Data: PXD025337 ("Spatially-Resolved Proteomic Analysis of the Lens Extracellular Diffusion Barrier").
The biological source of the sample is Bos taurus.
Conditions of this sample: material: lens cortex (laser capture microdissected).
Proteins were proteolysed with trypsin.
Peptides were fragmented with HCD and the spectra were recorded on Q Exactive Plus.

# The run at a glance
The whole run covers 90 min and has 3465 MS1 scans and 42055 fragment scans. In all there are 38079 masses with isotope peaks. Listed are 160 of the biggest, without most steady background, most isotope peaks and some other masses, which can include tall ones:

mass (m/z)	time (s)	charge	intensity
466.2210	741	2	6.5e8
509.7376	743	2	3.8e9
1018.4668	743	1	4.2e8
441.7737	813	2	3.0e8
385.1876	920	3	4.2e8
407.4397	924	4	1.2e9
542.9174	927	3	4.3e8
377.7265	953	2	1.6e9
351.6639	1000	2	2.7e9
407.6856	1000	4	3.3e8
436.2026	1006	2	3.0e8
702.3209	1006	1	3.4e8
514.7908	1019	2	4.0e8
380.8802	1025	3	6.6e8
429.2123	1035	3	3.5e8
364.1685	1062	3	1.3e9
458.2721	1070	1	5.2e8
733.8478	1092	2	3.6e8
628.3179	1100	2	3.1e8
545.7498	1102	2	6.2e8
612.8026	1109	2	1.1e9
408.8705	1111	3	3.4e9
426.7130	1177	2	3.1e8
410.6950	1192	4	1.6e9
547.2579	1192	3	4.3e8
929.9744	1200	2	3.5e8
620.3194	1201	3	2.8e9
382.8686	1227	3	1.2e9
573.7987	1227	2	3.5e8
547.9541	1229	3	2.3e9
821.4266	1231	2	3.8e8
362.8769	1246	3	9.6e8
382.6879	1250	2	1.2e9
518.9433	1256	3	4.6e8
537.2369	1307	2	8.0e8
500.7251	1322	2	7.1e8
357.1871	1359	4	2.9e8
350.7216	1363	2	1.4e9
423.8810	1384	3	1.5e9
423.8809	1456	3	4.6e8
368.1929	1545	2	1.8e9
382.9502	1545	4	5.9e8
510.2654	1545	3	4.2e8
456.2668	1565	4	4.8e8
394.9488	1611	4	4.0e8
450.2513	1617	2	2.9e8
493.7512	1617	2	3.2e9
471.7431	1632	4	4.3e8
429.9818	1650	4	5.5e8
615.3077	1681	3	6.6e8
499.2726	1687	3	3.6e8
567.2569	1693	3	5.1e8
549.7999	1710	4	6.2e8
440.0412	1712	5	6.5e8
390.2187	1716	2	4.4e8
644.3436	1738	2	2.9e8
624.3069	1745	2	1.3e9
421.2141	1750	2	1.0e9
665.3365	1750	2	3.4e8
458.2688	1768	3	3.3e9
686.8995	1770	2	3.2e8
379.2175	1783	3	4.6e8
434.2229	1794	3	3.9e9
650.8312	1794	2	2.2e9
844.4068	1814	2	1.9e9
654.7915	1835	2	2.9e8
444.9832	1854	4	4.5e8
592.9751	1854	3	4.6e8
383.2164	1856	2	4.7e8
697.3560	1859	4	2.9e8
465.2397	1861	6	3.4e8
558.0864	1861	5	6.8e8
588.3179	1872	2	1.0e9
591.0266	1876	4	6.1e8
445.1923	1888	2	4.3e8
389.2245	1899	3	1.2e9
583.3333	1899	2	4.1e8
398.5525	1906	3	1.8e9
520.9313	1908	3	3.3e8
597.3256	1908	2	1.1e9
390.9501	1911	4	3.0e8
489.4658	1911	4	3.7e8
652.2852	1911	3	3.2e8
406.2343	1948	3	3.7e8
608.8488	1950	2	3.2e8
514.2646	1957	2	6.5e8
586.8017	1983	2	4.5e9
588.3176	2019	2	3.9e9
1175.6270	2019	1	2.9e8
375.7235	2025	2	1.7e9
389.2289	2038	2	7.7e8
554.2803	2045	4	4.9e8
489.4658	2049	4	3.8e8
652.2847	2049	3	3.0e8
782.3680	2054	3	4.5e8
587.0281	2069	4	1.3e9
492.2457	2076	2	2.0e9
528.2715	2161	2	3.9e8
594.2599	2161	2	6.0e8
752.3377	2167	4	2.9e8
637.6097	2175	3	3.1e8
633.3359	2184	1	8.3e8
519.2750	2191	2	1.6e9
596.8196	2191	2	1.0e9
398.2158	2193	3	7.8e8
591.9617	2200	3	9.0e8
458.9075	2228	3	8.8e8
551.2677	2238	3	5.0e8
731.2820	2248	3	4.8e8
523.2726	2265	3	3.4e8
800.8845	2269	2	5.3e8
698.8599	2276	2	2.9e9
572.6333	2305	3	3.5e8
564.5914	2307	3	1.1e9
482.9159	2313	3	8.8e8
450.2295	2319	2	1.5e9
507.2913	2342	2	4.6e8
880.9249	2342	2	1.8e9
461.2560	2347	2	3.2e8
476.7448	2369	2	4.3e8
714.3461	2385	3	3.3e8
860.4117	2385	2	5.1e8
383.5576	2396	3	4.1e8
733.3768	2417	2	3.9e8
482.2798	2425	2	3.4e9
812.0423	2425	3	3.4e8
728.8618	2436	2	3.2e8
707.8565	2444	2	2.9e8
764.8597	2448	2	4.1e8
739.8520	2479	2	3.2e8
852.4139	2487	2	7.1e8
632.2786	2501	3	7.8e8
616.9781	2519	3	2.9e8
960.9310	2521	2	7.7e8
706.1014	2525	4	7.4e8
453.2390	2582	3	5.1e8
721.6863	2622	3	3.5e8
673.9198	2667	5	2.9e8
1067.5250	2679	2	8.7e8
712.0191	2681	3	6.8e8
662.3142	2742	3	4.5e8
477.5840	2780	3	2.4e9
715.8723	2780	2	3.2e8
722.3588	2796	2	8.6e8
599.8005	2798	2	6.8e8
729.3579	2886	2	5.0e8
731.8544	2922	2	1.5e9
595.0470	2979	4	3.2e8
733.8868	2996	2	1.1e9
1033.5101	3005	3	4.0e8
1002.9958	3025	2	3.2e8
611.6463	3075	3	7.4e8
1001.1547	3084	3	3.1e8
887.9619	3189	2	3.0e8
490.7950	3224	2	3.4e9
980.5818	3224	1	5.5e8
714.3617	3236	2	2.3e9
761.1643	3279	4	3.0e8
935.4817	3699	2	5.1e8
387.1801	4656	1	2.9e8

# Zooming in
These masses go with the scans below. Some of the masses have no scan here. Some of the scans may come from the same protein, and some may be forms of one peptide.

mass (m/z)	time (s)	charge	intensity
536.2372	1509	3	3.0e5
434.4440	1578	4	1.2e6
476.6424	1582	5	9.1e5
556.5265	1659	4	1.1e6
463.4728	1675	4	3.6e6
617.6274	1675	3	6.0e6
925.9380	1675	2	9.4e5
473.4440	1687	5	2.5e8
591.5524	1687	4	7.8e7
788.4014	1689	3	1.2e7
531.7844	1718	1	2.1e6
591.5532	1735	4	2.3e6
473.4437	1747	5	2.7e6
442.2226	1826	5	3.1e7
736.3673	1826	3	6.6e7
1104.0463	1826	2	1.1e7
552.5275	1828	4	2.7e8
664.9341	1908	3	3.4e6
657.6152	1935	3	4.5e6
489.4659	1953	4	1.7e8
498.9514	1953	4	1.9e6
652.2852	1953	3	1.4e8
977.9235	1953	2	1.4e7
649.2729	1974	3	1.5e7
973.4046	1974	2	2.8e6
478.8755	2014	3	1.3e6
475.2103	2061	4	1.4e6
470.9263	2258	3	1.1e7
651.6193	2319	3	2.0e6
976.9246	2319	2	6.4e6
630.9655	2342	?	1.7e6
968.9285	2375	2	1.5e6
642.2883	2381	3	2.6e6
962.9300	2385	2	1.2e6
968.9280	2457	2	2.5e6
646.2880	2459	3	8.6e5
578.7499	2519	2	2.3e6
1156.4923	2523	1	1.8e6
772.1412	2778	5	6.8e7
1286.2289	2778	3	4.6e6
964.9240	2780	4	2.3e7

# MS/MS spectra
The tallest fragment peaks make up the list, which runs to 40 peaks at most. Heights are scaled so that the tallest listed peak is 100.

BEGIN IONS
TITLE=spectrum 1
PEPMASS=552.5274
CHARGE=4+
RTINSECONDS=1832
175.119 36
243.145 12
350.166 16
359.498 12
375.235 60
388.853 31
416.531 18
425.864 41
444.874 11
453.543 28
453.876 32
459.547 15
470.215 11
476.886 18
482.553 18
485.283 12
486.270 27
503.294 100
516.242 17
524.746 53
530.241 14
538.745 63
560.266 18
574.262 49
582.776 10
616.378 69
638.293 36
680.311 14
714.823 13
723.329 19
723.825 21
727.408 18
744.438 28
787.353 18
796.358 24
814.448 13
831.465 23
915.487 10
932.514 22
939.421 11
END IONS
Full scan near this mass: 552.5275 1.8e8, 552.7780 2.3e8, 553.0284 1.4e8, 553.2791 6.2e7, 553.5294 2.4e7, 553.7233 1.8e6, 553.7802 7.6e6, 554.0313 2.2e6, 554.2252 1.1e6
Marked peaks: 175.12 y1, 243.15 y4-18^2+, 359.50 b8^3+, 375.24 y3, 425.86 b10^3+, 459.55 b11^3+, 470.22 b7^2+, 485.28 y4-18, 486.27 y4-17, 503.29 y4, 538.75 b8^2+, 574.26 b9^2+, 616.38 y5, 638.29 b10^2+, 723.33 b12-18^2+, 723.83 b12-17^2+, 727.41 y6-17, 744.44 y6, 787.35 b13-18^2+, 796.36 b13^2+, 814.45 y7-17, 831.47 y7, 915.49 y8-17, 932.51 y8, 939.42 b7
Top hit: HWREWGSHAQTSQIQSIR
How sure: 99%

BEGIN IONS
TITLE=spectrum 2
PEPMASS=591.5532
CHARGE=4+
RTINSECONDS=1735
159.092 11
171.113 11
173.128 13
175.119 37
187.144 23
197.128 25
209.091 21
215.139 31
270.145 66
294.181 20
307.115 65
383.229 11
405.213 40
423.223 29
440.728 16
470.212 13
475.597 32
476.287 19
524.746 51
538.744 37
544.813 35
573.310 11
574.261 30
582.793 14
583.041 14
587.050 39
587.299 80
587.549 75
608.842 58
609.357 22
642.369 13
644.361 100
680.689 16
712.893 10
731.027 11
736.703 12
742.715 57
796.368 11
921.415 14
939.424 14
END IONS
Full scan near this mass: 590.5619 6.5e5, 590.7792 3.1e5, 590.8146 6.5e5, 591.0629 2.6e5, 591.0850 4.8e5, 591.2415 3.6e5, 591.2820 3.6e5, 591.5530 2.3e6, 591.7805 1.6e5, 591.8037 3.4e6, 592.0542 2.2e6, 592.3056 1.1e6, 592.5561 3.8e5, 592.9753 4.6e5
Relative to scan 1, this peptide measures about 156.10 Da heavier. Recurring here: scan 1's b7, b7^2+, b8^2+, b9^2+, b13^2+ and y1.
Marked peaks: 159.09 W immonium, 175.12 y1, 470.21 b7^2+, 475.60 y12^3+, 538.74 b8^2+, 544.81 y9^2+, 574.26 b9^2+, 587.05 prec-18^4+, 587.30 prec-17^4+, 587.55 prec-17^4+ M+1, 608.84 y10^2+, 642.37 y5-17, 644.36 y11^2+, 680.69 y17^3+, 712.89 y12^2+, 742.72 y18^3+, 796.37 b13^2+, 921.42 b7-18, 939.42 b7
Top hit: HWREWGSHAQTSQIQSIRR
How sure: 90%

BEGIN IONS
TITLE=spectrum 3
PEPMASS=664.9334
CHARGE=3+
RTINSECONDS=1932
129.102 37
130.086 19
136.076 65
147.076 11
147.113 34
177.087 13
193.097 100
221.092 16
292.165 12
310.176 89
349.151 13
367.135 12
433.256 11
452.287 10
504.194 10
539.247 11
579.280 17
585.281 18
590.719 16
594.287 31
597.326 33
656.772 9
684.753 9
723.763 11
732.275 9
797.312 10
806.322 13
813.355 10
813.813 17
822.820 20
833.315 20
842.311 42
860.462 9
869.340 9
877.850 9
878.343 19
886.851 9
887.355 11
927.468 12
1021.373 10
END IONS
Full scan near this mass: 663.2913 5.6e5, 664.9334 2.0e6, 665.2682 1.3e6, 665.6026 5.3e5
Marked peaks: 129.10 y1-18, 130.09 y1-17, 136.08 Y immonium, 147.08 y2-17^2+, 147.11 y1, 193.10 a2, 221.09 b2, 292.17 y2-18, 310.18 y2, 349.15 b3, 367.14 int(HGGD), 539.25 y5, 684.75 y11^2+, 813.36 y7, 813.81 y13-18^2+, 822.82 y13^2+, 833.32 b14-18^2+, 842.31 b14^2+, 877.85 y14-18^2+, 878.34 y14-17^2+, 886.85 y14^2+, 887.36 b7-18
Top hit: GYQYILEC(cam)DHHGGDYK plus a calcium ion in place of two protons (+37.947 Da), site not determined
How sure: 40%
Next best: something unlisted (60%)

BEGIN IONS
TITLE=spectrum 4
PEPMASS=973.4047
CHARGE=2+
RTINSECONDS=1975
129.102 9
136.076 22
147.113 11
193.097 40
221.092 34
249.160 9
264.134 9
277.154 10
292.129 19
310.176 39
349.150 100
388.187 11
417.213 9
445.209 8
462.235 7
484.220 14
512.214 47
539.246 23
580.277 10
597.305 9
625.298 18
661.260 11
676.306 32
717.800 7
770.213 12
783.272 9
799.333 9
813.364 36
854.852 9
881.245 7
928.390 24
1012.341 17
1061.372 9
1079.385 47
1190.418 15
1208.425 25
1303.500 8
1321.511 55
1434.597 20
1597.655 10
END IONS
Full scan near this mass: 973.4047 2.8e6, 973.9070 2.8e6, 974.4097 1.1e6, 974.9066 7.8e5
Marked peaks: 129.10 y1-18, 136.08 Y immonium, 147.11 y1, 193.10 a2, 221.09 b2, 249.16 int(YI-28), 264.13 int(YQ-28), 277.15 int(YI), 292.13 int(YQ), 310.18 y2, 349.15 b3, 484.22 a4, 512.21 b4, 539.25 y5, 597.31 a5, 625.30 b5, 661.26 y11^2+, 676.31 y6, 717.80 y12^2+, 799.33 y13^2+, 813.36 y7, 854.85 y14-17^2+, 928.39 y8, 1061.37 y9-18, 1079.39 y9, 1190.42 y10-18, 1208.43 y10, 1303.50 y11-18, 1321.51 y11, 1434.60 y12, 1597.66 y13
Top hit: GYQYILEC(triox)DHHGGDYK
How sure: 90%

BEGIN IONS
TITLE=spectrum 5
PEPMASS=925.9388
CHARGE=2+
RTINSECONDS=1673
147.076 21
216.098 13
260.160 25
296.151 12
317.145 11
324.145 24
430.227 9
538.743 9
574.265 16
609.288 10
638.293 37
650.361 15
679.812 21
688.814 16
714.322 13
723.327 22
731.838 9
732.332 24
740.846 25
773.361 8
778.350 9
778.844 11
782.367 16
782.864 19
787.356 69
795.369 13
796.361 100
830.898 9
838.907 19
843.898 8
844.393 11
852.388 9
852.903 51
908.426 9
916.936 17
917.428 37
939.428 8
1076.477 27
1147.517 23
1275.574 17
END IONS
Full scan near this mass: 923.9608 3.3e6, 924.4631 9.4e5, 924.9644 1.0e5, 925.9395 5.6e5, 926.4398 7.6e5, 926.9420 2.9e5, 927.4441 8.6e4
Compared with scan 1, this peptide measures about 356.22 Da lighter. Shared peaks include that scan's b7, b8^2+, b9^2+, b10^2+ and b13^2+. Moved by the same mass: that scan's y4 to 147.08 (y1 here), y5 to 260.16 (y2 here).
Marked peaks: 147.08 y1, 216.10 int(SQ), 260.16 y2, 296.15 a2, 317.15 int(QTS), 324.15 b2, 430.23 int(TSQI), 538.74 b8^2+, 574.27 b9^2+, 609.29 b4, 638.29 b10^2+, 679.81 b11-18^2+, 688.81 b11^2+, 723.33 b12-18^2+, 732.33 b12^2+, 787.36 b13-18^2+, 795.37 b5, 796.36 b13^2+, 843.90 b14-18^2+, 844.39 b14-17^2+, 852.39 b6, 852.90 b14^2+, 916.94 prec-18^2+, 917.43 prec-17^2+, 939.43 b7, 1076.48 b8, 1147.52 b9, 1275.57 b10
Top hit: HWREWGSHAQTSQIQ
How sure: 99%

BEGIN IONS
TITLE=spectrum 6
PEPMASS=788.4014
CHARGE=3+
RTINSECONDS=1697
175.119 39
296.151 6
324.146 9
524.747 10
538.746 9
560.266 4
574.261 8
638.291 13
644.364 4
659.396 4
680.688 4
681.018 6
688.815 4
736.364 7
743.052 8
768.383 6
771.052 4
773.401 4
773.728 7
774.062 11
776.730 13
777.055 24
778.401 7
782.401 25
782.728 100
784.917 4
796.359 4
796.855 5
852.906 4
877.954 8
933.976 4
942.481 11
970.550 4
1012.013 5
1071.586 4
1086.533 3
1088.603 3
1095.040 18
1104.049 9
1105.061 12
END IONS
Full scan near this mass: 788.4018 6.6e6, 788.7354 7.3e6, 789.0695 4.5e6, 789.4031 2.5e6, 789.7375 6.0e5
The same neutral mass as scan 2, at another charge. Shared peaks include scan 2's b8^2+, b9^2+, b13^2+, y1, y11^2+ and y17^3+.
Marked peaks: 175.12 y1, 296.15 a2, 324.15 b2, 538.75 b8^2+, 574.26 b9^2+, 638.29 b10^2+, 644.36 y11^2+, 659.40 y5, 680.69 y17^3+, 681.02 y17^3+ M+1, 688.82 b11^2+, 782.40 prec-18^3+, 782.73 prec-17^3+, 784.92 y14^2+, 796.36 b13^2+, 796.86 b13^2+ M+1, 852.91 b14^2+, 877.95 y15^2+, 933.98 y16-17^2+, 942.48 y16^2+, 970.55 y8-17, 1012.01 y17-17^2+, 1071.59 y9-17, 1086.53 b18-17^2+, 1088.60 y9, 1095.04 b18^2+, 1105.06 y18-17^2+
Top hit: HWREWGSHAQTSQIQSIRR
How sure: 99%

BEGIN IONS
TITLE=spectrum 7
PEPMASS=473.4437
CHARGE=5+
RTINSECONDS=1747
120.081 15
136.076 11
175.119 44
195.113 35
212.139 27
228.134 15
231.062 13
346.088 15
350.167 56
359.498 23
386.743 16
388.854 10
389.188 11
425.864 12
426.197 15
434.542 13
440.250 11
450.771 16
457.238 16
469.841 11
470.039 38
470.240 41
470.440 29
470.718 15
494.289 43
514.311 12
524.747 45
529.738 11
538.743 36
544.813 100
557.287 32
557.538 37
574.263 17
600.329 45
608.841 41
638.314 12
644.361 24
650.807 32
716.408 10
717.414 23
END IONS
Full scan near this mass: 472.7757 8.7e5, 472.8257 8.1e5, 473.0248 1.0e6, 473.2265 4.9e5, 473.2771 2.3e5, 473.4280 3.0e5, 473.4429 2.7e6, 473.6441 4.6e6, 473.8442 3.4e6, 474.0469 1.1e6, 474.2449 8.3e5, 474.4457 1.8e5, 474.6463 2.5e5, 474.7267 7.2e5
The same neutral mass as scan 6, at another charge. Shared peaks include scan 6's b8^2+, b9^2+, y1 and y11^2+.
Marked peaks: 175.12 y1, 359.50 b8^3+, 386.74 y6^2+, 425.86 b10^3+, 426.20 b10^3+ M+1, 450.77 y7^2+, 457.24 int(SQIQ), 469.84 prec-18^5+, 470.04 prec-17^5+, 470.24 prec-17^5+ M+1, 470.44 prec-17^5+ M+2, 494.29 y8^2+, 514.31 y4-17, 529.74 b8-18^2+, 538.74 b8^2+, 544.81 y9^2+, 574.26 b9^2+, 600.33 y10-17^2+, 608.84 y10^2+, 644.36 y11^2+
Top hit: HWREWGSHAQTSQIQSIRR
How sure: 90%

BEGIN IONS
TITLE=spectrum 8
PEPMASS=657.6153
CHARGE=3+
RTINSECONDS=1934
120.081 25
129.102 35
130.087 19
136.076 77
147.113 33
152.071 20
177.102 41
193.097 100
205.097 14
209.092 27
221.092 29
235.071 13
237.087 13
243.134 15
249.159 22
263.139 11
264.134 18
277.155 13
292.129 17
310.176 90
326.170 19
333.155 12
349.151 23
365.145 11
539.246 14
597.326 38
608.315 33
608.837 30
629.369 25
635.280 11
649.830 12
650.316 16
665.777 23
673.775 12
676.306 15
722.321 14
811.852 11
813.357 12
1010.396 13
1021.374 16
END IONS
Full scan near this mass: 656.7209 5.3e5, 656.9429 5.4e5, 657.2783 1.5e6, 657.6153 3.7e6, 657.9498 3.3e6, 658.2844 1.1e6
Marked peaks: nothing assigned
Top hit: not identified

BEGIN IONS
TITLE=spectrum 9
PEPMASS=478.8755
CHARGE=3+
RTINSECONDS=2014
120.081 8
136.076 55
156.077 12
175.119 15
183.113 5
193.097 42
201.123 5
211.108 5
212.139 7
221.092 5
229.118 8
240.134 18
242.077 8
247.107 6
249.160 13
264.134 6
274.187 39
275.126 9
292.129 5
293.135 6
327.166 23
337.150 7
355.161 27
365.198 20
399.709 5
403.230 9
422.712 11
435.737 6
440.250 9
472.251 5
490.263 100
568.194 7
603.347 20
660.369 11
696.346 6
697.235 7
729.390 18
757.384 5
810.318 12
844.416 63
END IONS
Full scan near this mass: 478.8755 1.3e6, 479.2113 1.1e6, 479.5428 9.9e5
Compared with scan 4, the neutral mass is about 511.19 Da lighter. Recurring here: scan 4's b2. Moved by the same mass: scan 4's y9 to 568.19 (y4 here), y10 to 697.24 (y5 here), y11 to 810.32 (y6 here).
Marked peaks: 136.08 Y immonium, 156.08 y1, 193.10 a2, 221.09 b2, 275.13 y2-18, 293.14 y2, 568.19 y4, 697.24 y5, 810.32 y6
Top hit: GYQYILEC(cam)DHH
How sure: 95%

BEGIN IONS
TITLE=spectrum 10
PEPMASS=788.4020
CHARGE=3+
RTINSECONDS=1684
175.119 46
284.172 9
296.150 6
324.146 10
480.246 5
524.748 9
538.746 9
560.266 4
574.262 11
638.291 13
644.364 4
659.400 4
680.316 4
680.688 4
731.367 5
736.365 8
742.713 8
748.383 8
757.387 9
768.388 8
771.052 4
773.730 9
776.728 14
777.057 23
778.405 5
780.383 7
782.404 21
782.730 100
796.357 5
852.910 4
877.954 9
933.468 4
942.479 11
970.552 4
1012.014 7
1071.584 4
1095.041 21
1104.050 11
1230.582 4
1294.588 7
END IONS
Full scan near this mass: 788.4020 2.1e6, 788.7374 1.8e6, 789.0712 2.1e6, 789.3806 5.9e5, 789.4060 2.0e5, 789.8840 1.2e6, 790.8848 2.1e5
The same neutral mass as scan 2, at another charge. The peaks in common include scan 2's b8^2+, b9^2+, b13^2+, y1, y11^2+, y17^3+ and y18^3+.
Marked peaks: 175.12 y1, 296.15 a2, 324.15 b2, 480.25 b3, 538.75 b8^2+, 574.26 b9^2+, 638.29 b10^2+, 644.36 y11^2+, 659.40 y5, 680.69 y17^3+, 742.71 y18^3+, 782.40 prec-18^3+, 782.73 prec-17^3+, 796.36 b13^2+, 852.91 b14^2+, 877.95 y15^2+, 933.47 y16-18^2+, 942.48 y16^2+, 970.55 y8-17, 1012.01 y17-17^2+, 1071.58 y9-17, 1095.04 b18^2+
Top hit: HWREWGSHAQTSQIQSIRR
How sure: 99%

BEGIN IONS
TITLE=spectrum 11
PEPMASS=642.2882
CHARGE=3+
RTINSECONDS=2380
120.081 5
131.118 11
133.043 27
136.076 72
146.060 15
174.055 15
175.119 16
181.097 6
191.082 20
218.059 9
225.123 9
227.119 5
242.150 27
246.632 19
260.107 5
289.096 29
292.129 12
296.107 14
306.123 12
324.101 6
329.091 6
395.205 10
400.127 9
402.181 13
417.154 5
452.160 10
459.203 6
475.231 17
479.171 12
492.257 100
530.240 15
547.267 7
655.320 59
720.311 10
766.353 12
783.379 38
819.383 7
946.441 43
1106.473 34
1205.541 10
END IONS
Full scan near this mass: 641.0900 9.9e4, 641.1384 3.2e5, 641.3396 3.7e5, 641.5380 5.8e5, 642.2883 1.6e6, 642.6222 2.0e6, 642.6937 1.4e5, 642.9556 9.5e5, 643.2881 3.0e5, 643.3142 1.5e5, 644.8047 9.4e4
Marked peaks: 133.04 C(cam) immonium, 136.08 Y immonium, 175.12 y1, 218.06 int(C(cam)G), 225.12 b2-17, 242.15 b2, 246.63 y4^2+, 260.11 int(VC(cam)), 289.10 int(QC(cam)), 292.13 int(YQ), 296.11 int(C(cam)Y-28), 324.10 int(C(cam)Y), 395.21 y3, 402.18 b3, 417.15 int(QC(cam)GA), 452.16 int(C(cam)YQ), 459.20 b4, 475.23 y4-17, 479.17 int(C(cam)GAW(kyn)), 492.26 y4, 530.24 b5, 655.32 y5, 720.31 b6, 766.35 y6-17, 783.38 y6, 819.38 b7, 946.44 y7, 1106.47 y8, 1205.54 y9
Top hit: IQC(cam)GAW(kyn)VC(cam)YQYPGYR
How sure: 90%

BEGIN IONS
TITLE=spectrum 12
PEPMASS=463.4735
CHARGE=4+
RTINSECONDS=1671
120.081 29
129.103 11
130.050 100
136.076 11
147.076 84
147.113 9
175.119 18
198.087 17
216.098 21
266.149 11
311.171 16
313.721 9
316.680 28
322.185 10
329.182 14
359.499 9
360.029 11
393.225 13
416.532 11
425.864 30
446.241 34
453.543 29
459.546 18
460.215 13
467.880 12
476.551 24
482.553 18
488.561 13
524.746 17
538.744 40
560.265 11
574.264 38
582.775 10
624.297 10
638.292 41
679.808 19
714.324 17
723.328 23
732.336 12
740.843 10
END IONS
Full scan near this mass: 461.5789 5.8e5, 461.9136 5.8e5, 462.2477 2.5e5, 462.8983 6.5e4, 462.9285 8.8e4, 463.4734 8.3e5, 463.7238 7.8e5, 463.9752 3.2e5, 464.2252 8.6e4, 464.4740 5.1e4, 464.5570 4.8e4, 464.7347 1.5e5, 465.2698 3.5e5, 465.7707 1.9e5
The same neutral mass as scan 5, in a different charge state and at about the same time. Shared peaks include scan 5's b8^2+, b9^2+, b10^2+, b12^2+ and y1.
Marked peaks: 130.05 y1-17, 147.08 y1, 198.09 int(SQ-18), 216.10 int(SQ), 311.17 int(SQI-18), 329.18 int(SQI), 359.50 b8^3+, 425.86 b10^3+, 459.55 b11^3+, 488.56 b12^3+, 538.74 b8^2+, 574.26 b9^2+, 638.29 b10^2+, 679.81 b11-18^2+, 723.33 b12-18^2+, 732.34 b12^2+
Top hit: HWREWGSHAQTSQIQ
How sure: 75%
Next best: something unlisted (25%)

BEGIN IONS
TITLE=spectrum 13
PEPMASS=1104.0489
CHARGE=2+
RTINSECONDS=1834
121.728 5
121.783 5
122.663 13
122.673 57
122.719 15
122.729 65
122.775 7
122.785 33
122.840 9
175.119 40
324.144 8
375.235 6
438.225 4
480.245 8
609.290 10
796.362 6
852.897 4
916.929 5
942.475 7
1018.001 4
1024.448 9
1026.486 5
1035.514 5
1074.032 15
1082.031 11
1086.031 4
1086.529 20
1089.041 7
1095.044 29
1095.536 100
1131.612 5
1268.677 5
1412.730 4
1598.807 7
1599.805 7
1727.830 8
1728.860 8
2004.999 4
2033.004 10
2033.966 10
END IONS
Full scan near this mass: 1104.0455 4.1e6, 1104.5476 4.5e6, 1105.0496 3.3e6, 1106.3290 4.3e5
The same neutral mass as scan 1, in a different charge state and at about the same time. The peaks in common include scan 1's b13^2+, y1 and y3.
Marked peaks: 175.12 y1, 324.14 b2, 375.24 y3, 480.25 b3, 609.29 b4, 796.36 b13^2+, 852.90 b14^2+, 916.93 b15^2+, 942.48 y16^2+, 1035.51 y17^2+, 1095.04 prec-18^2+, 1095.54 prec-17^2+, 1131.61 y10, 1268.68 y11, 1412.73 y13, 1598.81 y14, 1599.81 y14 M+1, 1727.83 y15, 2033.00 b17
Top hit: HWREWGSHAQTSQIQSIR
How sure: 99%

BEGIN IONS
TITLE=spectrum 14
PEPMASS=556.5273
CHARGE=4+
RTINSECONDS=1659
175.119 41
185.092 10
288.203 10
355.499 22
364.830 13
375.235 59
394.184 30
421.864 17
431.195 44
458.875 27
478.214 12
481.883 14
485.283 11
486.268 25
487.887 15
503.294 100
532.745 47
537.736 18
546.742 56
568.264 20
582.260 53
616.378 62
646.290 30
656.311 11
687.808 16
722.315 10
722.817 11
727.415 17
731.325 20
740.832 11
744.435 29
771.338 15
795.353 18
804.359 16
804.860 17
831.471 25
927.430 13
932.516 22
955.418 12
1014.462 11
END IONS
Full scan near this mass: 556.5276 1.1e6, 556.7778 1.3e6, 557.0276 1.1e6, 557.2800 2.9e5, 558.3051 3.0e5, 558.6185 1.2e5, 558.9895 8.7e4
Marked peaks: 175.12 y1, 288.20 y2, 364.83 b8^3+, 375.24 y3, 431.20 b10^3+, 478.21 b7^2+, 485.28 y4-18, 486.27 y4-17, 503.29 y4, 537.74 b8-18^2+, 546.74 b8^2+, 582.26 b9^2+, 616.38 y5, 646.29 b10^2+, 687.81 b11-18^2+, 727.42 y6-17, 731.33 b12-18^2+, 744.44 y6, 795.35 b13-18^2+, 804.36 b13^2+, 804.86 b13^2+ M+1, 831.47 y7, 932.52 y8, 955.42 b7
Top hit: HW(ox)REWGSHAQTSQIQSIR
How sure: 25%
Next best: HWREW(ox)GSHAQTSQIQSIR (25%); H(ox)WREWGSHAQTSQIQSIR (15%); something unlisted (35%)

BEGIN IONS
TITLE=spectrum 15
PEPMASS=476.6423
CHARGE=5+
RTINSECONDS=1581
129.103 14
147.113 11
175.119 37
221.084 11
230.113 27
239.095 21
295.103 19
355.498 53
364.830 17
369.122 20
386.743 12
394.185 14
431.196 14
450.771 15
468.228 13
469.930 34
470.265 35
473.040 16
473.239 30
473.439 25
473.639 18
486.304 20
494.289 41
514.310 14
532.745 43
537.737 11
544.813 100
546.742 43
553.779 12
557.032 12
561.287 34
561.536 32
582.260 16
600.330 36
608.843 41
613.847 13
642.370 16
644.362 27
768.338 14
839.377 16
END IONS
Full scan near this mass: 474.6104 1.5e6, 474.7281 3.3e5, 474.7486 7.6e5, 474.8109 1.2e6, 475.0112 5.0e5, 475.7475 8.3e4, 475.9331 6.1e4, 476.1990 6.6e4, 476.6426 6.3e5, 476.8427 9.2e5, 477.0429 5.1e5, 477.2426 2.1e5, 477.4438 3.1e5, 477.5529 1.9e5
Marked peaks: 175.12 y1, 230.11 int(QT), 364.83 b8^3+, 386.74 y6^2+, 431.20 b10^3+, 450.77 y7^2+, 473.04 prec-18^5+, 473.24 prec-17^5+, 473.44 prec-17^5+ M+1, 473.64 prec-17^5+ M+2, 494.29 y8^2+, 514.31 y4-17, 537.74 b8-18^2+, 544.81 y9^2+, 546.74 b8^2+, 582.26 b9^2+, 600.33 y10-17^2+, 608.84 y10^2+, 642.37 y5-17, 644.36 y11^2+
Top hit: HWREW(ox)GSHAQTSQIQSIRR
How sure: 10%
Next best: HW(ox)REWGSHAQTSQIQSIRR (10%); HWREWGSH(ox)AQTSQIQSIRR (5%); H(ox)WREWGSHAQTSQIQSIRR (5%); something unlisted (70%)

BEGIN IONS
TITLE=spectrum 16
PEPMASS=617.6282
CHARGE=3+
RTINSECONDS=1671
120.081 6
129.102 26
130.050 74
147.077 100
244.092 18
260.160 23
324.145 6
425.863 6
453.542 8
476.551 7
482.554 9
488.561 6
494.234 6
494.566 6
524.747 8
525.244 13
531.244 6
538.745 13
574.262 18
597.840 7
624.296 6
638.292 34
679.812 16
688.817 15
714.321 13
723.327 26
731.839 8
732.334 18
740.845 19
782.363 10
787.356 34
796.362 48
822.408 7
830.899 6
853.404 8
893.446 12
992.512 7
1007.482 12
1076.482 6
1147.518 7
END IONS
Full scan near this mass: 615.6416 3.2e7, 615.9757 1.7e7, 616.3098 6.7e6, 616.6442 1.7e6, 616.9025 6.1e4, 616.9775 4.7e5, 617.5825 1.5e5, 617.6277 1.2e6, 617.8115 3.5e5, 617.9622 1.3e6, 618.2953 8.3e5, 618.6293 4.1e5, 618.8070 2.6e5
Same neutral mass as scan 5, in a different charge state and at about the same time. The peaks in common include that scan's b9, b9^2+, b10^2+, b11^2+, b12^2+, b13^2+, y1 and y2.
Marked peaks: 130.05 y1-17, 147.08 y1, 260.16 y2, 324.15 b2, 538.75 b8^2+, 574.26 b9^2+, 638.29 b10^2+, 679.81 b11-18^2+, 688.82 b11^2+, 723.33 b12-18^2+, 732.33 b12^2+, 787.36 b13-18^2+, 796.36 b13^2+, 1076.48 b8, 1147.52 b9
Top hit: HWREWGSHAQTSQIQ
How sure: 99%

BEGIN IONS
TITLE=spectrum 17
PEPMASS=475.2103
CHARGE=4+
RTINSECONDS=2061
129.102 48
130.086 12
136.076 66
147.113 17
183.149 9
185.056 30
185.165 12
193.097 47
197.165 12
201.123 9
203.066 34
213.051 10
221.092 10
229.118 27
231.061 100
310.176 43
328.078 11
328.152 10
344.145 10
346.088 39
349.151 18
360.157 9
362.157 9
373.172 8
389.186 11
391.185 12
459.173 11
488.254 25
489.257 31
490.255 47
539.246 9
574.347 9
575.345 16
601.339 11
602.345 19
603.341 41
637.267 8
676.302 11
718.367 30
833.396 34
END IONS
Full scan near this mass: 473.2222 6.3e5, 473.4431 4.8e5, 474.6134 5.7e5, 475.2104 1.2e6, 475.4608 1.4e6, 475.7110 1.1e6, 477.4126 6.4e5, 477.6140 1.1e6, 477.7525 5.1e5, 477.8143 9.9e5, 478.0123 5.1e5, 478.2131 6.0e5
Relative to scan 4, the neutral mass is about 47.98 Da lighter. Shared peaks include scan 4's b2, b3, y1, y2, y5 and y6. Moved by the same mass, divided by the ion's charge: that scan's y11^2+ to 637.27.
Marked peaks: 129.10 y1-18, 130.09 y1-17, 136.08 Y immonium, 147.11 y1, 193.10 a2, 221.09 b2, 310.18 y2, 349.15 b3, 539.25 y5, 637.27 y11^2+, 676.30 y6
Top hit: GYQYILECDHHGGDYK
How sure: 90%

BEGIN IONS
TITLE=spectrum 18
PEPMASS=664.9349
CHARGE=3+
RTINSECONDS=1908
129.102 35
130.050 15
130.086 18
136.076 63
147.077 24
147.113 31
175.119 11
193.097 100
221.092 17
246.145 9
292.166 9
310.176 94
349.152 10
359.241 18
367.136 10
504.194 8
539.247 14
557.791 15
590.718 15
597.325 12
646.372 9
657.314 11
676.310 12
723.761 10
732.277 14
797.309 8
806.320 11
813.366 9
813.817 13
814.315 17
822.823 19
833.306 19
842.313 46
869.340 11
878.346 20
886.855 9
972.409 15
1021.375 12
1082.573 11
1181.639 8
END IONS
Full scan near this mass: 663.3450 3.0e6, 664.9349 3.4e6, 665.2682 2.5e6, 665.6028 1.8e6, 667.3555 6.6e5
Marked peaks: 129.10 y1-18, 130.09 y1-17, 136.08 Y immonium, 147.08 y2-17^2+, 147.11 y1, 193.10 a2, 221.09 b2, 292.17 y2-18, 310.18 y2, 349.15 b3, 367.14 int(HGGD), 539.25 y5, 676.31 y6, 813.37 y7, 813.82 y13-18^2+, 814.32 y13-17^2+, 822.82 y13^2+, 833.31 b14-18^2+, 842.31 b14^2+, 878.35 y14-17^2+, 886.86 y14^2+
Top hit: GYQYILEC(cam)DHHGGDYK with a calcium ion in place of two protons (+37.947 Da) (unlocalised)
How sure: 40%
Next best: something unlisted (60%)

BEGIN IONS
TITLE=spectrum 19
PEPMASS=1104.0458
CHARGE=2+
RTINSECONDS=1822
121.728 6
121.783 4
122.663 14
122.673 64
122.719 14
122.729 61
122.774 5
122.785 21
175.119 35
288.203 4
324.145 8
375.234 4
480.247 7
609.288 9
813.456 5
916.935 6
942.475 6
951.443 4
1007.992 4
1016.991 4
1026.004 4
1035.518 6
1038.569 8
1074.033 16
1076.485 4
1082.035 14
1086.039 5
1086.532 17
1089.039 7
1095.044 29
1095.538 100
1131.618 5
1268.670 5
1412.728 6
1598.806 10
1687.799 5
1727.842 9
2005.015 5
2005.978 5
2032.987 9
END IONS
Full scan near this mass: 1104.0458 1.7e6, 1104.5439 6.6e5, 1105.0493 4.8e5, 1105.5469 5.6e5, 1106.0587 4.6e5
The same precursor as scan 13 and at about the same time. The peaks in common include scan 13's y3, y10, y11, y13, y14, y15, y16^2+ and y17^2+.
Marked peaks: 175.12 y1, 288.20 y2, 324.15 b2, 375.23 y3, 480.25 b3, 609.29 b4, 813.46 y7-18, 916.94 b15^2+, 942.48 y16^2+, 951.44 b16-18^2+, 1007.99 b17-18^2+, 1016.99 b17^2+, 1035.52 y17^2+, 1076.49 b8, 1095.04 prec-18^2+, 1095.54 prec-17^2+, 1131.62 y10, 1268.67 y11, 1412.73 y13, 1598.81 y14, 1727.84 y15, 2032.99 b17
Top hit: HWREWGSHAQTSQIQSIR
How sure: 99%

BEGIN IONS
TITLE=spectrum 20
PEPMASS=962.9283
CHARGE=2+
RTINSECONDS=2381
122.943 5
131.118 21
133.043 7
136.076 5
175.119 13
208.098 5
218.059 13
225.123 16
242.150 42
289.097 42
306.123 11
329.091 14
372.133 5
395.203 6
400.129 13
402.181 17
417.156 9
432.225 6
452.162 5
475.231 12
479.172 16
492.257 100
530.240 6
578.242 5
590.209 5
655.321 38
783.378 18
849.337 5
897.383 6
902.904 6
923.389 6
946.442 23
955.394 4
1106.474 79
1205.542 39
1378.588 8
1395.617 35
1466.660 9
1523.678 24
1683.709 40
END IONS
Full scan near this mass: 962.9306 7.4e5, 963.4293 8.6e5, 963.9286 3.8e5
The same neutral mass as scan 11, in a different charge state and at about the same time. Recurring here: that scan's y1, y3, y4, y5, y6, y7, y8 and y9.
Marked peaks: 133.04 C(cam) immonium, 136.08 Y immonium, 175.12 y1, 218.06 int(C(cam)G), 225.12 b2-17, 242.15 b2, 289.10 int(QC(cam)), 395.20 y3, 402.18 b3, 417.16 int(QC(cam)GA), 452.16 int(C(cam)YQ), 475.23 y4-17, 479.17 int(C(cam)GAW(kyn)), 492.26 y4, 530.24 b5, 655.32 y5, 783.38 y6, 946.44 y7, 1106.47 y8, 1205.54 y9, 1378.59 y10-17, 1395.62 y10, 1466.66 y11, 1523.68 y12, 1683.71 y13
Top hit: IQC(cam)GAW(kyn)VC(cam)YQYPGYR
How sure: 90%

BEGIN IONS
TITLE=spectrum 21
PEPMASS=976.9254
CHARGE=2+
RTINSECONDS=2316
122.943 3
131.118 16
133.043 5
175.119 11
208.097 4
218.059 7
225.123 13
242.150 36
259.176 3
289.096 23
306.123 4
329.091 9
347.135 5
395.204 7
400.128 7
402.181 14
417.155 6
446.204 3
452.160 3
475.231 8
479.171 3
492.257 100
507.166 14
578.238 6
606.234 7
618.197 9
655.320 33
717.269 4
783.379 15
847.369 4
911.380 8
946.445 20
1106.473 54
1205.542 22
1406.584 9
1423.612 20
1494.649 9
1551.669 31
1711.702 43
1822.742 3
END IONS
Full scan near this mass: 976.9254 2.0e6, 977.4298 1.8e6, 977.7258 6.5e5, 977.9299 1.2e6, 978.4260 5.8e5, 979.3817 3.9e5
Compared with scan 11, this peptide measures about 27.99 Da heavier. The peaks in common include scan 11's y1, y3, y4, y5, y6, y7, y8 and y9. Moved by the same mass: scan 11's b7 to 847.37.
Marked peaks: 133.04 C(cam) immonium, 175.12 y1, 218.06 int(C(cam)G), 225.12 b2-17, 242.15 b2, 289.10 int(QC(cam)), 347.14 int(GAW(diox)), 395.20 y3, 402.18 b3, 417.16 int(QC(cam)GA), 446.20 int(GAW(diox)V), 452.16 int(C(cam)YQ), 475.23 y4-17, 492.26 y4, 507.17 int(C(cam)GAW(diox)), 655.32 y5, 783.38 y6, 847.37 b7, 946.45 y7, 1106.47 y8, 1205.54 y9, 1406.58 y10-17, 1423.61 y10, 1494.65 y11, 1551.67 y12, 1711.70 y13, 1822.74 y14-17
Top hit: IQC(cam)GAW(diox)VC(cam)YQYPGYR
How sure: 90%

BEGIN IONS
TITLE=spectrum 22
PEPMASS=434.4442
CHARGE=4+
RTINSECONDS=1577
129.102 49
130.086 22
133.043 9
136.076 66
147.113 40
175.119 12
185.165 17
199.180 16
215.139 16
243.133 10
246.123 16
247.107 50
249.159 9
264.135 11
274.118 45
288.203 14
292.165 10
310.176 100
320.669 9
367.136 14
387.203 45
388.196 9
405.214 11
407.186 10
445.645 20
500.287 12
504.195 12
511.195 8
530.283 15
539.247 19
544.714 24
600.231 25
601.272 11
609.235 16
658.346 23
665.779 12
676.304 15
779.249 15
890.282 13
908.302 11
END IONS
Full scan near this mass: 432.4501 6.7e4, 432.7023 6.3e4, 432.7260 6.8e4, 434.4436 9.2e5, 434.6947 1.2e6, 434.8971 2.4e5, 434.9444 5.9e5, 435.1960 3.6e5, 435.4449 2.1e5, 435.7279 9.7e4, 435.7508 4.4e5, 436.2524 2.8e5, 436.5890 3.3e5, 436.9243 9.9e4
Against scan 17, this peptide measures about 163.06 Da lighter. The peaks in common include that scan's y1, y2, y5 and y6.
Marked peaks: 129.10 y1-18, 130.09 y1-17, 133.04 C(cam) immonium, 136.08 Y immonium, 147.11 y1, 215.14 int(LE-28), 243.13 int(LE), 264.14 a2, 274.12 b2-18, 292.17 y2-18, 310.18 y2, 367.14 int(HGGD), 387.20 b3-18, 405.21 b3, 407.19 y7^2+, 500.29 b4-18, 539.25 y5, 544.71 y9^2+, 600.23 y10-18^2+, 609.24 y10^2+, 665.78 y11^2+, 676.30 y6
Top hit: QYILEC(cam)DHHGGDYK
How sure: 99%

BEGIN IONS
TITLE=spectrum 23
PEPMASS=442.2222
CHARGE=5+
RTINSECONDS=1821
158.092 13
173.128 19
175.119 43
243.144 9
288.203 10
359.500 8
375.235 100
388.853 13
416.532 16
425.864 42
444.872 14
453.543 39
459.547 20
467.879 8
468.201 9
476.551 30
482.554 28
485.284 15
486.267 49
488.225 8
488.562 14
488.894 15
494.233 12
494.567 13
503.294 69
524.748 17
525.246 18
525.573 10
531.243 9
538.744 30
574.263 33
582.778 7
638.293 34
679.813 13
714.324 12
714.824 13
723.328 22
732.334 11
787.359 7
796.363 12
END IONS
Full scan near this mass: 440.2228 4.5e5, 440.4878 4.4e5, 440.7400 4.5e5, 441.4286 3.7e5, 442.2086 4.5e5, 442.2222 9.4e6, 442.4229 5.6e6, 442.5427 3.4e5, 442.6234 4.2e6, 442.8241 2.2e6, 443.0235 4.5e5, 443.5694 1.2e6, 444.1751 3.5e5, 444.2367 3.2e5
Same neutral mass as scan 19, at another charge and at about the same time. The peaks in common include that scan's y1, y2 and y3.
Marked peaks: 158.09 y1-17, 175.12 y1, 243.14 y4-18^2+, 288.20 y2, 359.50 b8^3+, 375.24 y3, 425.86 b10^3+, 459.55 b11^3+, 468.20 int(WGSH), 485.28 y4-18, 486.27 y4-17, 488.56 b12^3+, 488.89 b12^3+ M+1, 503.29 y4, 531.24 b13^3+, 538.74 b8^2+, 574.26 b9^2+, 638.29 b10^2+, 679.81 b11-18^2+, 723.33 b12-18^2+, 732.33 b12^2+, 787.36 b13-18^2+, 796.36 b13^2+
Top hit: HWREWGSHAQTSQIQSIR
How sure: 99%

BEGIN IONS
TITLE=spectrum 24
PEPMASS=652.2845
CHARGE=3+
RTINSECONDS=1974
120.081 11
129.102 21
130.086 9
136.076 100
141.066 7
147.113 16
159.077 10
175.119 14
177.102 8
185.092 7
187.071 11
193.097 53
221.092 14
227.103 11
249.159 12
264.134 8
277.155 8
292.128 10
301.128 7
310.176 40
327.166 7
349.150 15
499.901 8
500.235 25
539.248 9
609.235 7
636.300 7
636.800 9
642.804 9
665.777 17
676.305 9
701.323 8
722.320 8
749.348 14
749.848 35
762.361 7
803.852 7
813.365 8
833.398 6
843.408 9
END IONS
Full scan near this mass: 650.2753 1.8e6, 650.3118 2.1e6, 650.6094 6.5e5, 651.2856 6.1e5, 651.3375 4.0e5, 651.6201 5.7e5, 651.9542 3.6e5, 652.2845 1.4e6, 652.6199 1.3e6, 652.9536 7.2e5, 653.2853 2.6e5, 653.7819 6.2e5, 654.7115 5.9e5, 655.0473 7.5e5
Relative to scan 17, this peptide measures about 57.02 Da heavier. The peaks in common include that scan's b2, b3, y1, y2, y5 and y6. Shifted by that mass, divided by the ion's charge: that scan's y11^2+ to 665.78.
Marked peaks: 129.10 y1-18, 130.09 y1-17, 136.08 Y immonium, 147.11 y1, 193.10 a2, 221.09 b2, 249.16 int(YI-28), 264.13 int(YQ-28), 277.16 int(YI), 292.13 int(YQ), 310.18 y2, 349.15 b3, 539.25 y5, 609.24 y10^2+, 665.78 y11^2+, 676.31 y6, 722.32 y12^2+, 803.85 y13^2+, 813.37 y7
Top hit: GYQYILEC(cam)DHHGGDYK
How sure: 99%

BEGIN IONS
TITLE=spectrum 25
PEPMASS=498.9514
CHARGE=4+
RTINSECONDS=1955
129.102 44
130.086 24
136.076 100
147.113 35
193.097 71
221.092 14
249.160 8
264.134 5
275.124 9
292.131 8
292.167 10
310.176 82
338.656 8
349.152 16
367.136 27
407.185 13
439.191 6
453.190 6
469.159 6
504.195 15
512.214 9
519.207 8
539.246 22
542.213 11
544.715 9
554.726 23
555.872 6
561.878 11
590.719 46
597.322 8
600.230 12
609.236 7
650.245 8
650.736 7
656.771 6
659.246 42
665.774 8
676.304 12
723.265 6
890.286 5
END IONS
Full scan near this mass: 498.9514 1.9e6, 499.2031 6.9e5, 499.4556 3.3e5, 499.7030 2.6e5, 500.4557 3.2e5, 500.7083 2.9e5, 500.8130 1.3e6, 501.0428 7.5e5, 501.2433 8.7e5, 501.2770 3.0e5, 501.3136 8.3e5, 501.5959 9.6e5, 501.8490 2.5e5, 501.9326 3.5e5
Marked peaks: nothing assigned
Top hit: no reliable match

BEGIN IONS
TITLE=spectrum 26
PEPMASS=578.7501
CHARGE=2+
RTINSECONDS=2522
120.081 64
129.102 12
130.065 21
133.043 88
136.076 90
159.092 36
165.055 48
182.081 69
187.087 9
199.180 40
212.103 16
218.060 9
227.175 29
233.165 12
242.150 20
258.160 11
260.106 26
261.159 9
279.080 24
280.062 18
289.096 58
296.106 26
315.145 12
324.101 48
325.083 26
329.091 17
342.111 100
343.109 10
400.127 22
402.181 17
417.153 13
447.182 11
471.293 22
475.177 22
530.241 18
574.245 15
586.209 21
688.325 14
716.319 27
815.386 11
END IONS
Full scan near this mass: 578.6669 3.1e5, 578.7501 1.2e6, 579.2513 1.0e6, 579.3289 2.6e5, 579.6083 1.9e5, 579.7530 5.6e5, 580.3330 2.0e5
Against scan 20, this peptide measures about 768.36 Da lighter. Shared peaks include scan 20's b2, b3 and b5.
Marked peaks: 133.04 C(cam) immonium, 136.08 Y immonium, 159.09 W immonium, 182.08 y1, 242.15 b2, 289.10 int(C(cam)GA), 315.15 int(GAW), 324.10 y2-18, 342.11 y2, 402.18 b3, 417.15 int(QC(cam)GA), 475.18 int(C(cam)GAW), 530.24 b5, 688.33 a6, 716.32 b6, 815.39 b7
Top hit: IQC(cam)GAWVC(cam)Y
How sure: 99%

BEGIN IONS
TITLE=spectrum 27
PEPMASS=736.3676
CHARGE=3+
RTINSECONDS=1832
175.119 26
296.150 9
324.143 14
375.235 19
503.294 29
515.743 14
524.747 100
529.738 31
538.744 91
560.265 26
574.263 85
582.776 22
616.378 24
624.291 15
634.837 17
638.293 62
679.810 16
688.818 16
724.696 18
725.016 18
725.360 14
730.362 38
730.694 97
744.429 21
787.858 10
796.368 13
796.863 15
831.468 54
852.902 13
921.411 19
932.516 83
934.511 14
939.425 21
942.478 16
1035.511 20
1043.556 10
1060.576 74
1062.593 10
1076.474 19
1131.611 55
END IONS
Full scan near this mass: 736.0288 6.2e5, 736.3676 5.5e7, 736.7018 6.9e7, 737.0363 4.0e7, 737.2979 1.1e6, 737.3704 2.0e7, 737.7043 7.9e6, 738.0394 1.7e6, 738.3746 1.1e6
Same neutral mass as scan 1, at another charge and at about the same time. Recurring here: scan 1's b13^2+, y1, y3, y4, y5, y6, y7 and y8.
Marked peaks: 175.12 y1, 296.15 a2, 324.14 b2, 375.24 y3, 503.29 y4, 529.74 b8-18^2+, 538.74 b8^2+, 574.26 b9^2+, 616.38 y5, 634.84 y11^2+, 638.29 b10^2+, 679.81 b11-18^2+, 688.82 b11^2+, 730.36 prec-18^3+, 730.69 prec-17^3+, 744.43 y6, 796.37 b13^2+, 796.86 b13^2+ M+1, 831.47 y7, 852.90 b14^2+, 921.41 b7-18, 932.52 y8, 939.43 b7, 942.48 y16^2+, 1035.51 y17^2+, 1043.56 y9-17, 1060.58 y9, 1076.47 b8, 1131.61 y10
Top hit: HWREWGSHAQTSQIQSIR
How sure: 99%

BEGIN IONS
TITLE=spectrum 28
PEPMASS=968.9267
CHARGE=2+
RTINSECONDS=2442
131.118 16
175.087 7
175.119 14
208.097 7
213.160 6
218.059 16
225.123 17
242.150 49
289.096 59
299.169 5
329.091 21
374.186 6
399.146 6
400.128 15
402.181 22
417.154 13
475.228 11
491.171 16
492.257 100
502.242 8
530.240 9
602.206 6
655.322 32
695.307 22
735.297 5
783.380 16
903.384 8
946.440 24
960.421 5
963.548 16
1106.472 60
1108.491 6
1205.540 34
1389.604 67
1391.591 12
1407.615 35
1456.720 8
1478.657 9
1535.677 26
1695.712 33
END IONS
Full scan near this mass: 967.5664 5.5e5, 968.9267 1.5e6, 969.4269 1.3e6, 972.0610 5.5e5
Against scan 11, this peptide measures about 12.00 Da heavier. Shared peaks include scan 11's b5, y1, y4, y5, y6, y7, y8 and y9.
Marked peaks: 175.12 y1, 218.06 int(C(cam)G), 225.12 b2-17, 242.15 b2, 289.10 int(QC(cam)), 374.19 a3, 402.18 b3, 417.15 int(QC(cam)GA), 475.23 y4-17, 491.17 int(C(cam)GAW(ox)), 492.26 y4, 502.24 a5, 530.24 b5, 655.32 y5, 783.38 y6, 946.44 y7, 960.42 prec-17^2+, 1106.47 y8, 1205.54 y9, 1407.62 y10, 1478.66 y11, 1535.68 y12, 1695.71 y13
Top hit: IQC(cam)GAW(ox)VC(cam)YQYPGYR
How sure: 90%

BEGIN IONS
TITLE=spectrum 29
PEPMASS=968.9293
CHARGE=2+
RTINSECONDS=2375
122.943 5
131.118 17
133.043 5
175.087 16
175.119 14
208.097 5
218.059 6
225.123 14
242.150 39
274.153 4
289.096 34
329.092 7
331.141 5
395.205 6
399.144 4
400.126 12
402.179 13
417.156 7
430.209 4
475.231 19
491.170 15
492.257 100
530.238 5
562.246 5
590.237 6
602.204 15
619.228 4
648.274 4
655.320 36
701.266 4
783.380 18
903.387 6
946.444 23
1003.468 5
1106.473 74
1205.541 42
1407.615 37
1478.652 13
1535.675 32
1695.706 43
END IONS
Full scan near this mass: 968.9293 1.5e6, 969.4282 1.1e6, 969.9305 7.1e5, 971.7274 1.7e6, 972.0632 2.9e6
The same precursor as scan 28. Recurring here: scan 28's y6, y7, y8, y9, y10, y11, y12 and y13.
Marked peaks: 133.04 C(cam) immonium, 175.12 y1, 218.06 int(C(cam)G), 225.12 b2-17, 242.15 b2, 289.10 int(QC(cam)), 331.14 int(GAW(ox)), 395.21 y3, 402.18 b3, 417.16 int(QC(cam)GA), 430.21 int(GAW(ox)V), 475.23 y4-17, 491.17 int(C(cam)GAW(ox)), 492.26 y4, 530.24 b5, 655.32 y5, 783.38 y6, 946.44 y7, 1106.47 y8, 1205.54 y9, 1407.62 y10, 1478.65 y11, 1535.68 y12, 1695.71 y13
Top hit: IQC(cam)GAW(ox)VC(cam)YQYPGYR
How sure: 90%

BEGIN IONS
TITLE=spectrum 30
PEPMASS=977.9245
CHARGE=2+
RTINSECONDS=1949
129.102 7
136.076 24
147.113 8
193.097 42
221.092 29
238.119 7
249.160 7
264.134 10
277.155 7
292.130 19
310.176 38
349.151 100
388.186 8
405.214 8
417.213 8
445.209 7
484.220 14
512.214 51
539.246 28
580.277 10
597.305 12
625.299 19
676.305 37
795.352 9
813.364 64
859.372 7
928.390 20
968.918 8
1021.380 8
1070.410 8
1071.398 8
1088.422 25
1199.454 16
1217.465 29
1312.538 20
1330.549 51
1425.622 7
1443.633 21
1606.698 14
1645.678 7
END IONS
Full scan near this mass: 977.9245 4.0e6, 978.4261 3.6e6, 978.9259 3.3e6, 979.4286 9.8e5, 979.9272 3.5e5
The same neutral mass as scan 24, in a different charge state and at about the same time. Recurring here: scan 24's b2, b3, y1, y2, y5, y6 and y7.
Marked peaks: 129.10 y1-18, 136.08 Y immonium, 147.11 y1, 193.10 a2, 221.09 b2, 249.16 int(YI-28), 264.13 int(YQ-28), 277.16 int(YI), 292.13 int(YQ), 310.18 y2, 349.15 b3, 405.21 int(QYI), 484.22 a4, 512.21 b4, 539.25 y5, 597.31 a5, 625.30 b5, 676.31 y6, 795.35 y7-18, 813.36 y7, 859.37 y14-17^2+, 928.39 y8, 968.92 prec-18^2+, 1070.41 y9-18, 1071.40 y9-17, 1088.42 y9, 1199.45 y10-18, 1217.47 y10, 1312.54 y11-18, 1330.55 y11, 1425.62 y12-18, 1443.63 y12, 1606.70 y13, 1645.68 b14
Top hit: GYQYILEC(cam)DHHGGDYK
How sure: 99%

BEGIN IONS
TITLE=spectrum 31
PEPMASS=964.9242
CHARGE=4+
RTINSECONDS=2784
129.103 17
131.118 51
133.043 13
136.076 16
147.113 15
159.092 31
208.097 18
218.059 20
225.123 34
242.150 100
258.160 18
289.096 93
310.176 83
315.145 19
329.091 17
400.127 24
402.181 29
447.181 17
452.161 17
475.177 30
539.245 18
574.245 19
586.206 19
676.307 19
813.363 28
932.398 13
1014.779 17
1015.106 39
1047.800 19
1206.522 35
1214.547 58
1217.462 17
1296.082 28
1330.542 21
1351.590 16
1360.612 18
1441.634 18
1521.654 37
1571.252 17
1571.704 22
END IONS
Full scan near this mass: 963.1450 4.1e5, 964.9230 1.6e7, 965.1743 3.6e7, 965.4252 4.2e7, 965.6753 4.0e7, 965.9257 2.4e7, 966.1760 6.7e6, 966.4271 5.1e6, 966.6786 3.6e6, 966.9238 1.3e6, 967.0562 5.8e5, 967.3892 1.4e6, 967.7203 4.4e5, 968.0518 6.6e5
Compared with scan 30, this peptide measures about 1901.83 Da heavier. Shared peaks include that scan's y1, y2, y5, y6, y7, y10 and y11.
Marked peaks: 129.10 y1-18, 133.04 C(cam) immonium, 136.08 Y immonium, 147.11 y1, 159.09 W immonium, 218.06 int(C(cam)G), 225.12 b2-17, 242.15 b2, 289.10 int(QC(cam)), 310.18 y2, 315.15 int(GAW), 402.18 b3, 452.16 int(C(cam)YQ), 475.18 int(C(cam)GAW), 539.25 y5, 676.31 y6, 813.36 y7, 1014.78 y24^3+, 1015.11 y24^3+ M+1, 1047.80 y25^3+, 1214.55 y20^2+, 1217.46 y10, 1296.08 y21^2+, 1330.54 y11, 1351.59 y22-17^2+, 1441.63 y23^2+, 1521.65 y24^2+
Top hit: IQC(cam)GAWVC(cam)YQYPGYRGYQYILEC(cam)DHHGGDYK
How sure: 90%

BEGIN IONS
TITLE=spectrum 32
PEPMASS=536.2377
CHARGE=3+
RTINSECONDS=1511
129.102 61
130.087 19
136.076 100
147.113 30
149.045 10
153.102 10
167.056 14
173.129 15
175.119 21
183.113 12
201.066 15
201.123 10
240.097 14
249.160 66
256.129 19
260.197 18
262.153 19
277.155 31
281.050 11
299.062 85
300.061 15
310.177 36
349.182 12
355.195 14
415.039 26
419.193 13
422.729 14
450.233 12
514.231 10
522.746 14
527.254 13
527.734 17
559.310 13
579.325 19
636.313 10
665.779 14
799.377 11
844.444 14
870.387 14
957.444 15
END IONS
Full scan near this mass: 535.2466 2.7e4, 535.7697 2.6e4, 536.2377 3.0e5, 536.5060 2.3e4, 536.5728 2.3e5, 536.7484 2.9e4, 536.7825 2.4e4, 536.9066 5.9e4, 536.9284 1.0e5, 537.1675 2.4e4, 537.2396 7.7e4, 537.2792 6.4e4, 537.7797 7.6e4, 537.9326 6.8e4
Compared with scan 22, this peptide measures about 128.06 Da lighter. Recurring here: that scan's y1, y2 and y11^2+. Shifted by that mass: that scan's b3 to 277.16 (b2 here).
Marked peaks: 129.10 y1-18, 130.09 y1-17, 136.08 Y immonium, 147.11 y1, 249.16 a2, 277.16 b2, 310.18 y2, 665.78 y11^2+
Top hit: YILEC(cam)DHHGGDYK
How sure: 70%
Next best: something unlisted (30%)

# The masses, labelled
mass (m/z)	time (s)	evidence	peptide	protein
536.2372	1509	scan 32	YILEC(cam)DHHGGDYK (uncertain)	CRYBA1, if the peptide is right
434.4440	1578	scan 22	QYILEC(cam)DHHGGDYK	CRYBA1
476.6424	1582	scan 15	HWREW(ox)GSHAQTSQIQSIRR (only a guess)	CRYBA1, if the peptide is right
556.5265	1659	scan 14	HW(ox)REWGSHAQTSQIQSIR (only a guess)	CRYBA1, if the peptide is right
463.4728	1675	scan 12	HWREWGSHAQTSQIQ (uncertain)	CRYBA1, if the peptide is right
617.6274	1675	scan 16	HWREWGSHAQTSQIQ	CRYBA1
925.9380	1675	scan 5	HWREWGSHAQTSQIQ	CRYBA1
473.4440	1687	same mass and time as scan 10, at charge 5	HWREWGSHAQTSQIQSIRR	CRYBA1
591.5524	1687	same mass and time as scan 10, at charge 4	HWREWGSHAQTSQIQSIRR	CRYBA1
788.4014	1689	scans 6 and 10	HWREWGSHAQTSQIQSIRR	CRYBA1
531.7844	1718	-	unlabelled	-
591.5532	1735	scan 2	HWREWGSHAQTSQIQSIRR	CRYBA1
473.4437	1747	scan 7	HWREWGSHAQTSQIQSIRR	CRYBA1
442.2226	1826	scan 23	HWREWGSHAQTSQIQSIR	CRYBA1
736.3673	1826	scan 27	HWREWGSHAQTSQIQSIR	CRYBA1
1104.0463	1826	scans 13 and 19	HWREWGSHAQTSQIQSIR	CRYBA1
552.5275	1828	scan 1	HWREWGSHAQTSQIQSIR	CRYBA1
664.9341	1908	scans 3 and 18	GYQYILEC(cam)DHHGGDYK, carrying a calcium ion in place of two protons (+37.947 Da) at an undetermined site (only a guess)	CRYBA1, if the peptide is right
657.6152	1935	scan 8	unlabelled	-
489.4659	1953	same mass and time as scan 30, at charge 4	GYQYILEC(cam)DHHGGDYK	CRYBA1
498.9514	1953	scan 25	unlabelled	-
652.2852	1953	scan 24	GYQYILEC(cam)DHHGGDYK	CRYBA1
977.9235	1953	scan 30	GYQYILEC(cam)DHHGGDYK	CRYBA1
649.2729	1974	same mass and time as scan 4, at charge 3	GYQYILEC(triox)DHHGGDYK	CRYBA1
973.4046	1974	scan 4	GYQYILEC(triox)DHHGGDYK	CRYBA1
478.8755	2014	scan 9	GYQYILEC(cam)DHH	CRYBA1
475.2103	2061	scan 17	GYQYILECDHHGGDYK	CRYBA1
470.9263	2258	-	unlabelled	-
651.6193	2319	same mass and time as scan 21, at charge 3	IQC(cam)GAW(diox)VC(cam)YQYPGYR	CRYBA1
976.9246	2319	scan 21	IQC(cam)GAW(diox)VC(cam)YQYPGYR	CRYBA1
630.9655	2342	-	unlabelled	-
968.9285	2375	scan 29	IQC(cam)GAW(ox)VC(cam)YQYPGYR	CRYBA1
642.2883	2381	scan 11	IQC(cam)GAW(kyn)VC(cam)YQYPGYR	CRYBA1
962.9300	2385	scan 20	IQC(cam)GAW(kyn)VC(cam)YQYPGYR	CRYBA1
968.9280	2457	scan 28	IQC(cam)GAW(ox)VC(cam)YQYPGYR	CRYBA1
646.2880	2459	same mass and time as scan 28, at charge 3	IQC(cam)GAW(ox)VC(cam)YQYPGYR	CRYBA1
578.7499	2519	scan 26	IQC(cam)GAWVC(cam)Y	CRYBA1
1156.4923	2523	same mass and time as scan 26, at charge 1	IQC(cam)GAWVC(cam)Y	CRYBA1
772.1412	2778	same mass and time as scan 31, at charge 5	IQC(cam)GAWVC(cam)YQYPGYRGYQYILEC(cam)DHHGGDYK	CRYBA1
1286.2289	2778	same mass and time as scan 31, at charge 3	IQC(cam)GAWVC(cam)YQYPGYRGYQYILEC(cam)DHHGGDYK	CRYBA1
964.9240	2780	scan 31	IQC(cam)GAWVC(cam)YQYPGYRGYQYILEC(cam)DHHGGDYK	CRYBA1

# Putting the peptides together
- Scans 1, 2, 4, 5, 6, 7, 9, 10, 11, 13, 16, 17, 19, 20, 21, 22, 23, 24, 26, 27, 28, 29, 30 and 31: 9 peptides of Beta-crystallin A3 (CRYBA1, P11843). These scans cover residues 163-212 of its 215 residues. Scans 3, 12, 14, 15, 18 and 32 may belong here too.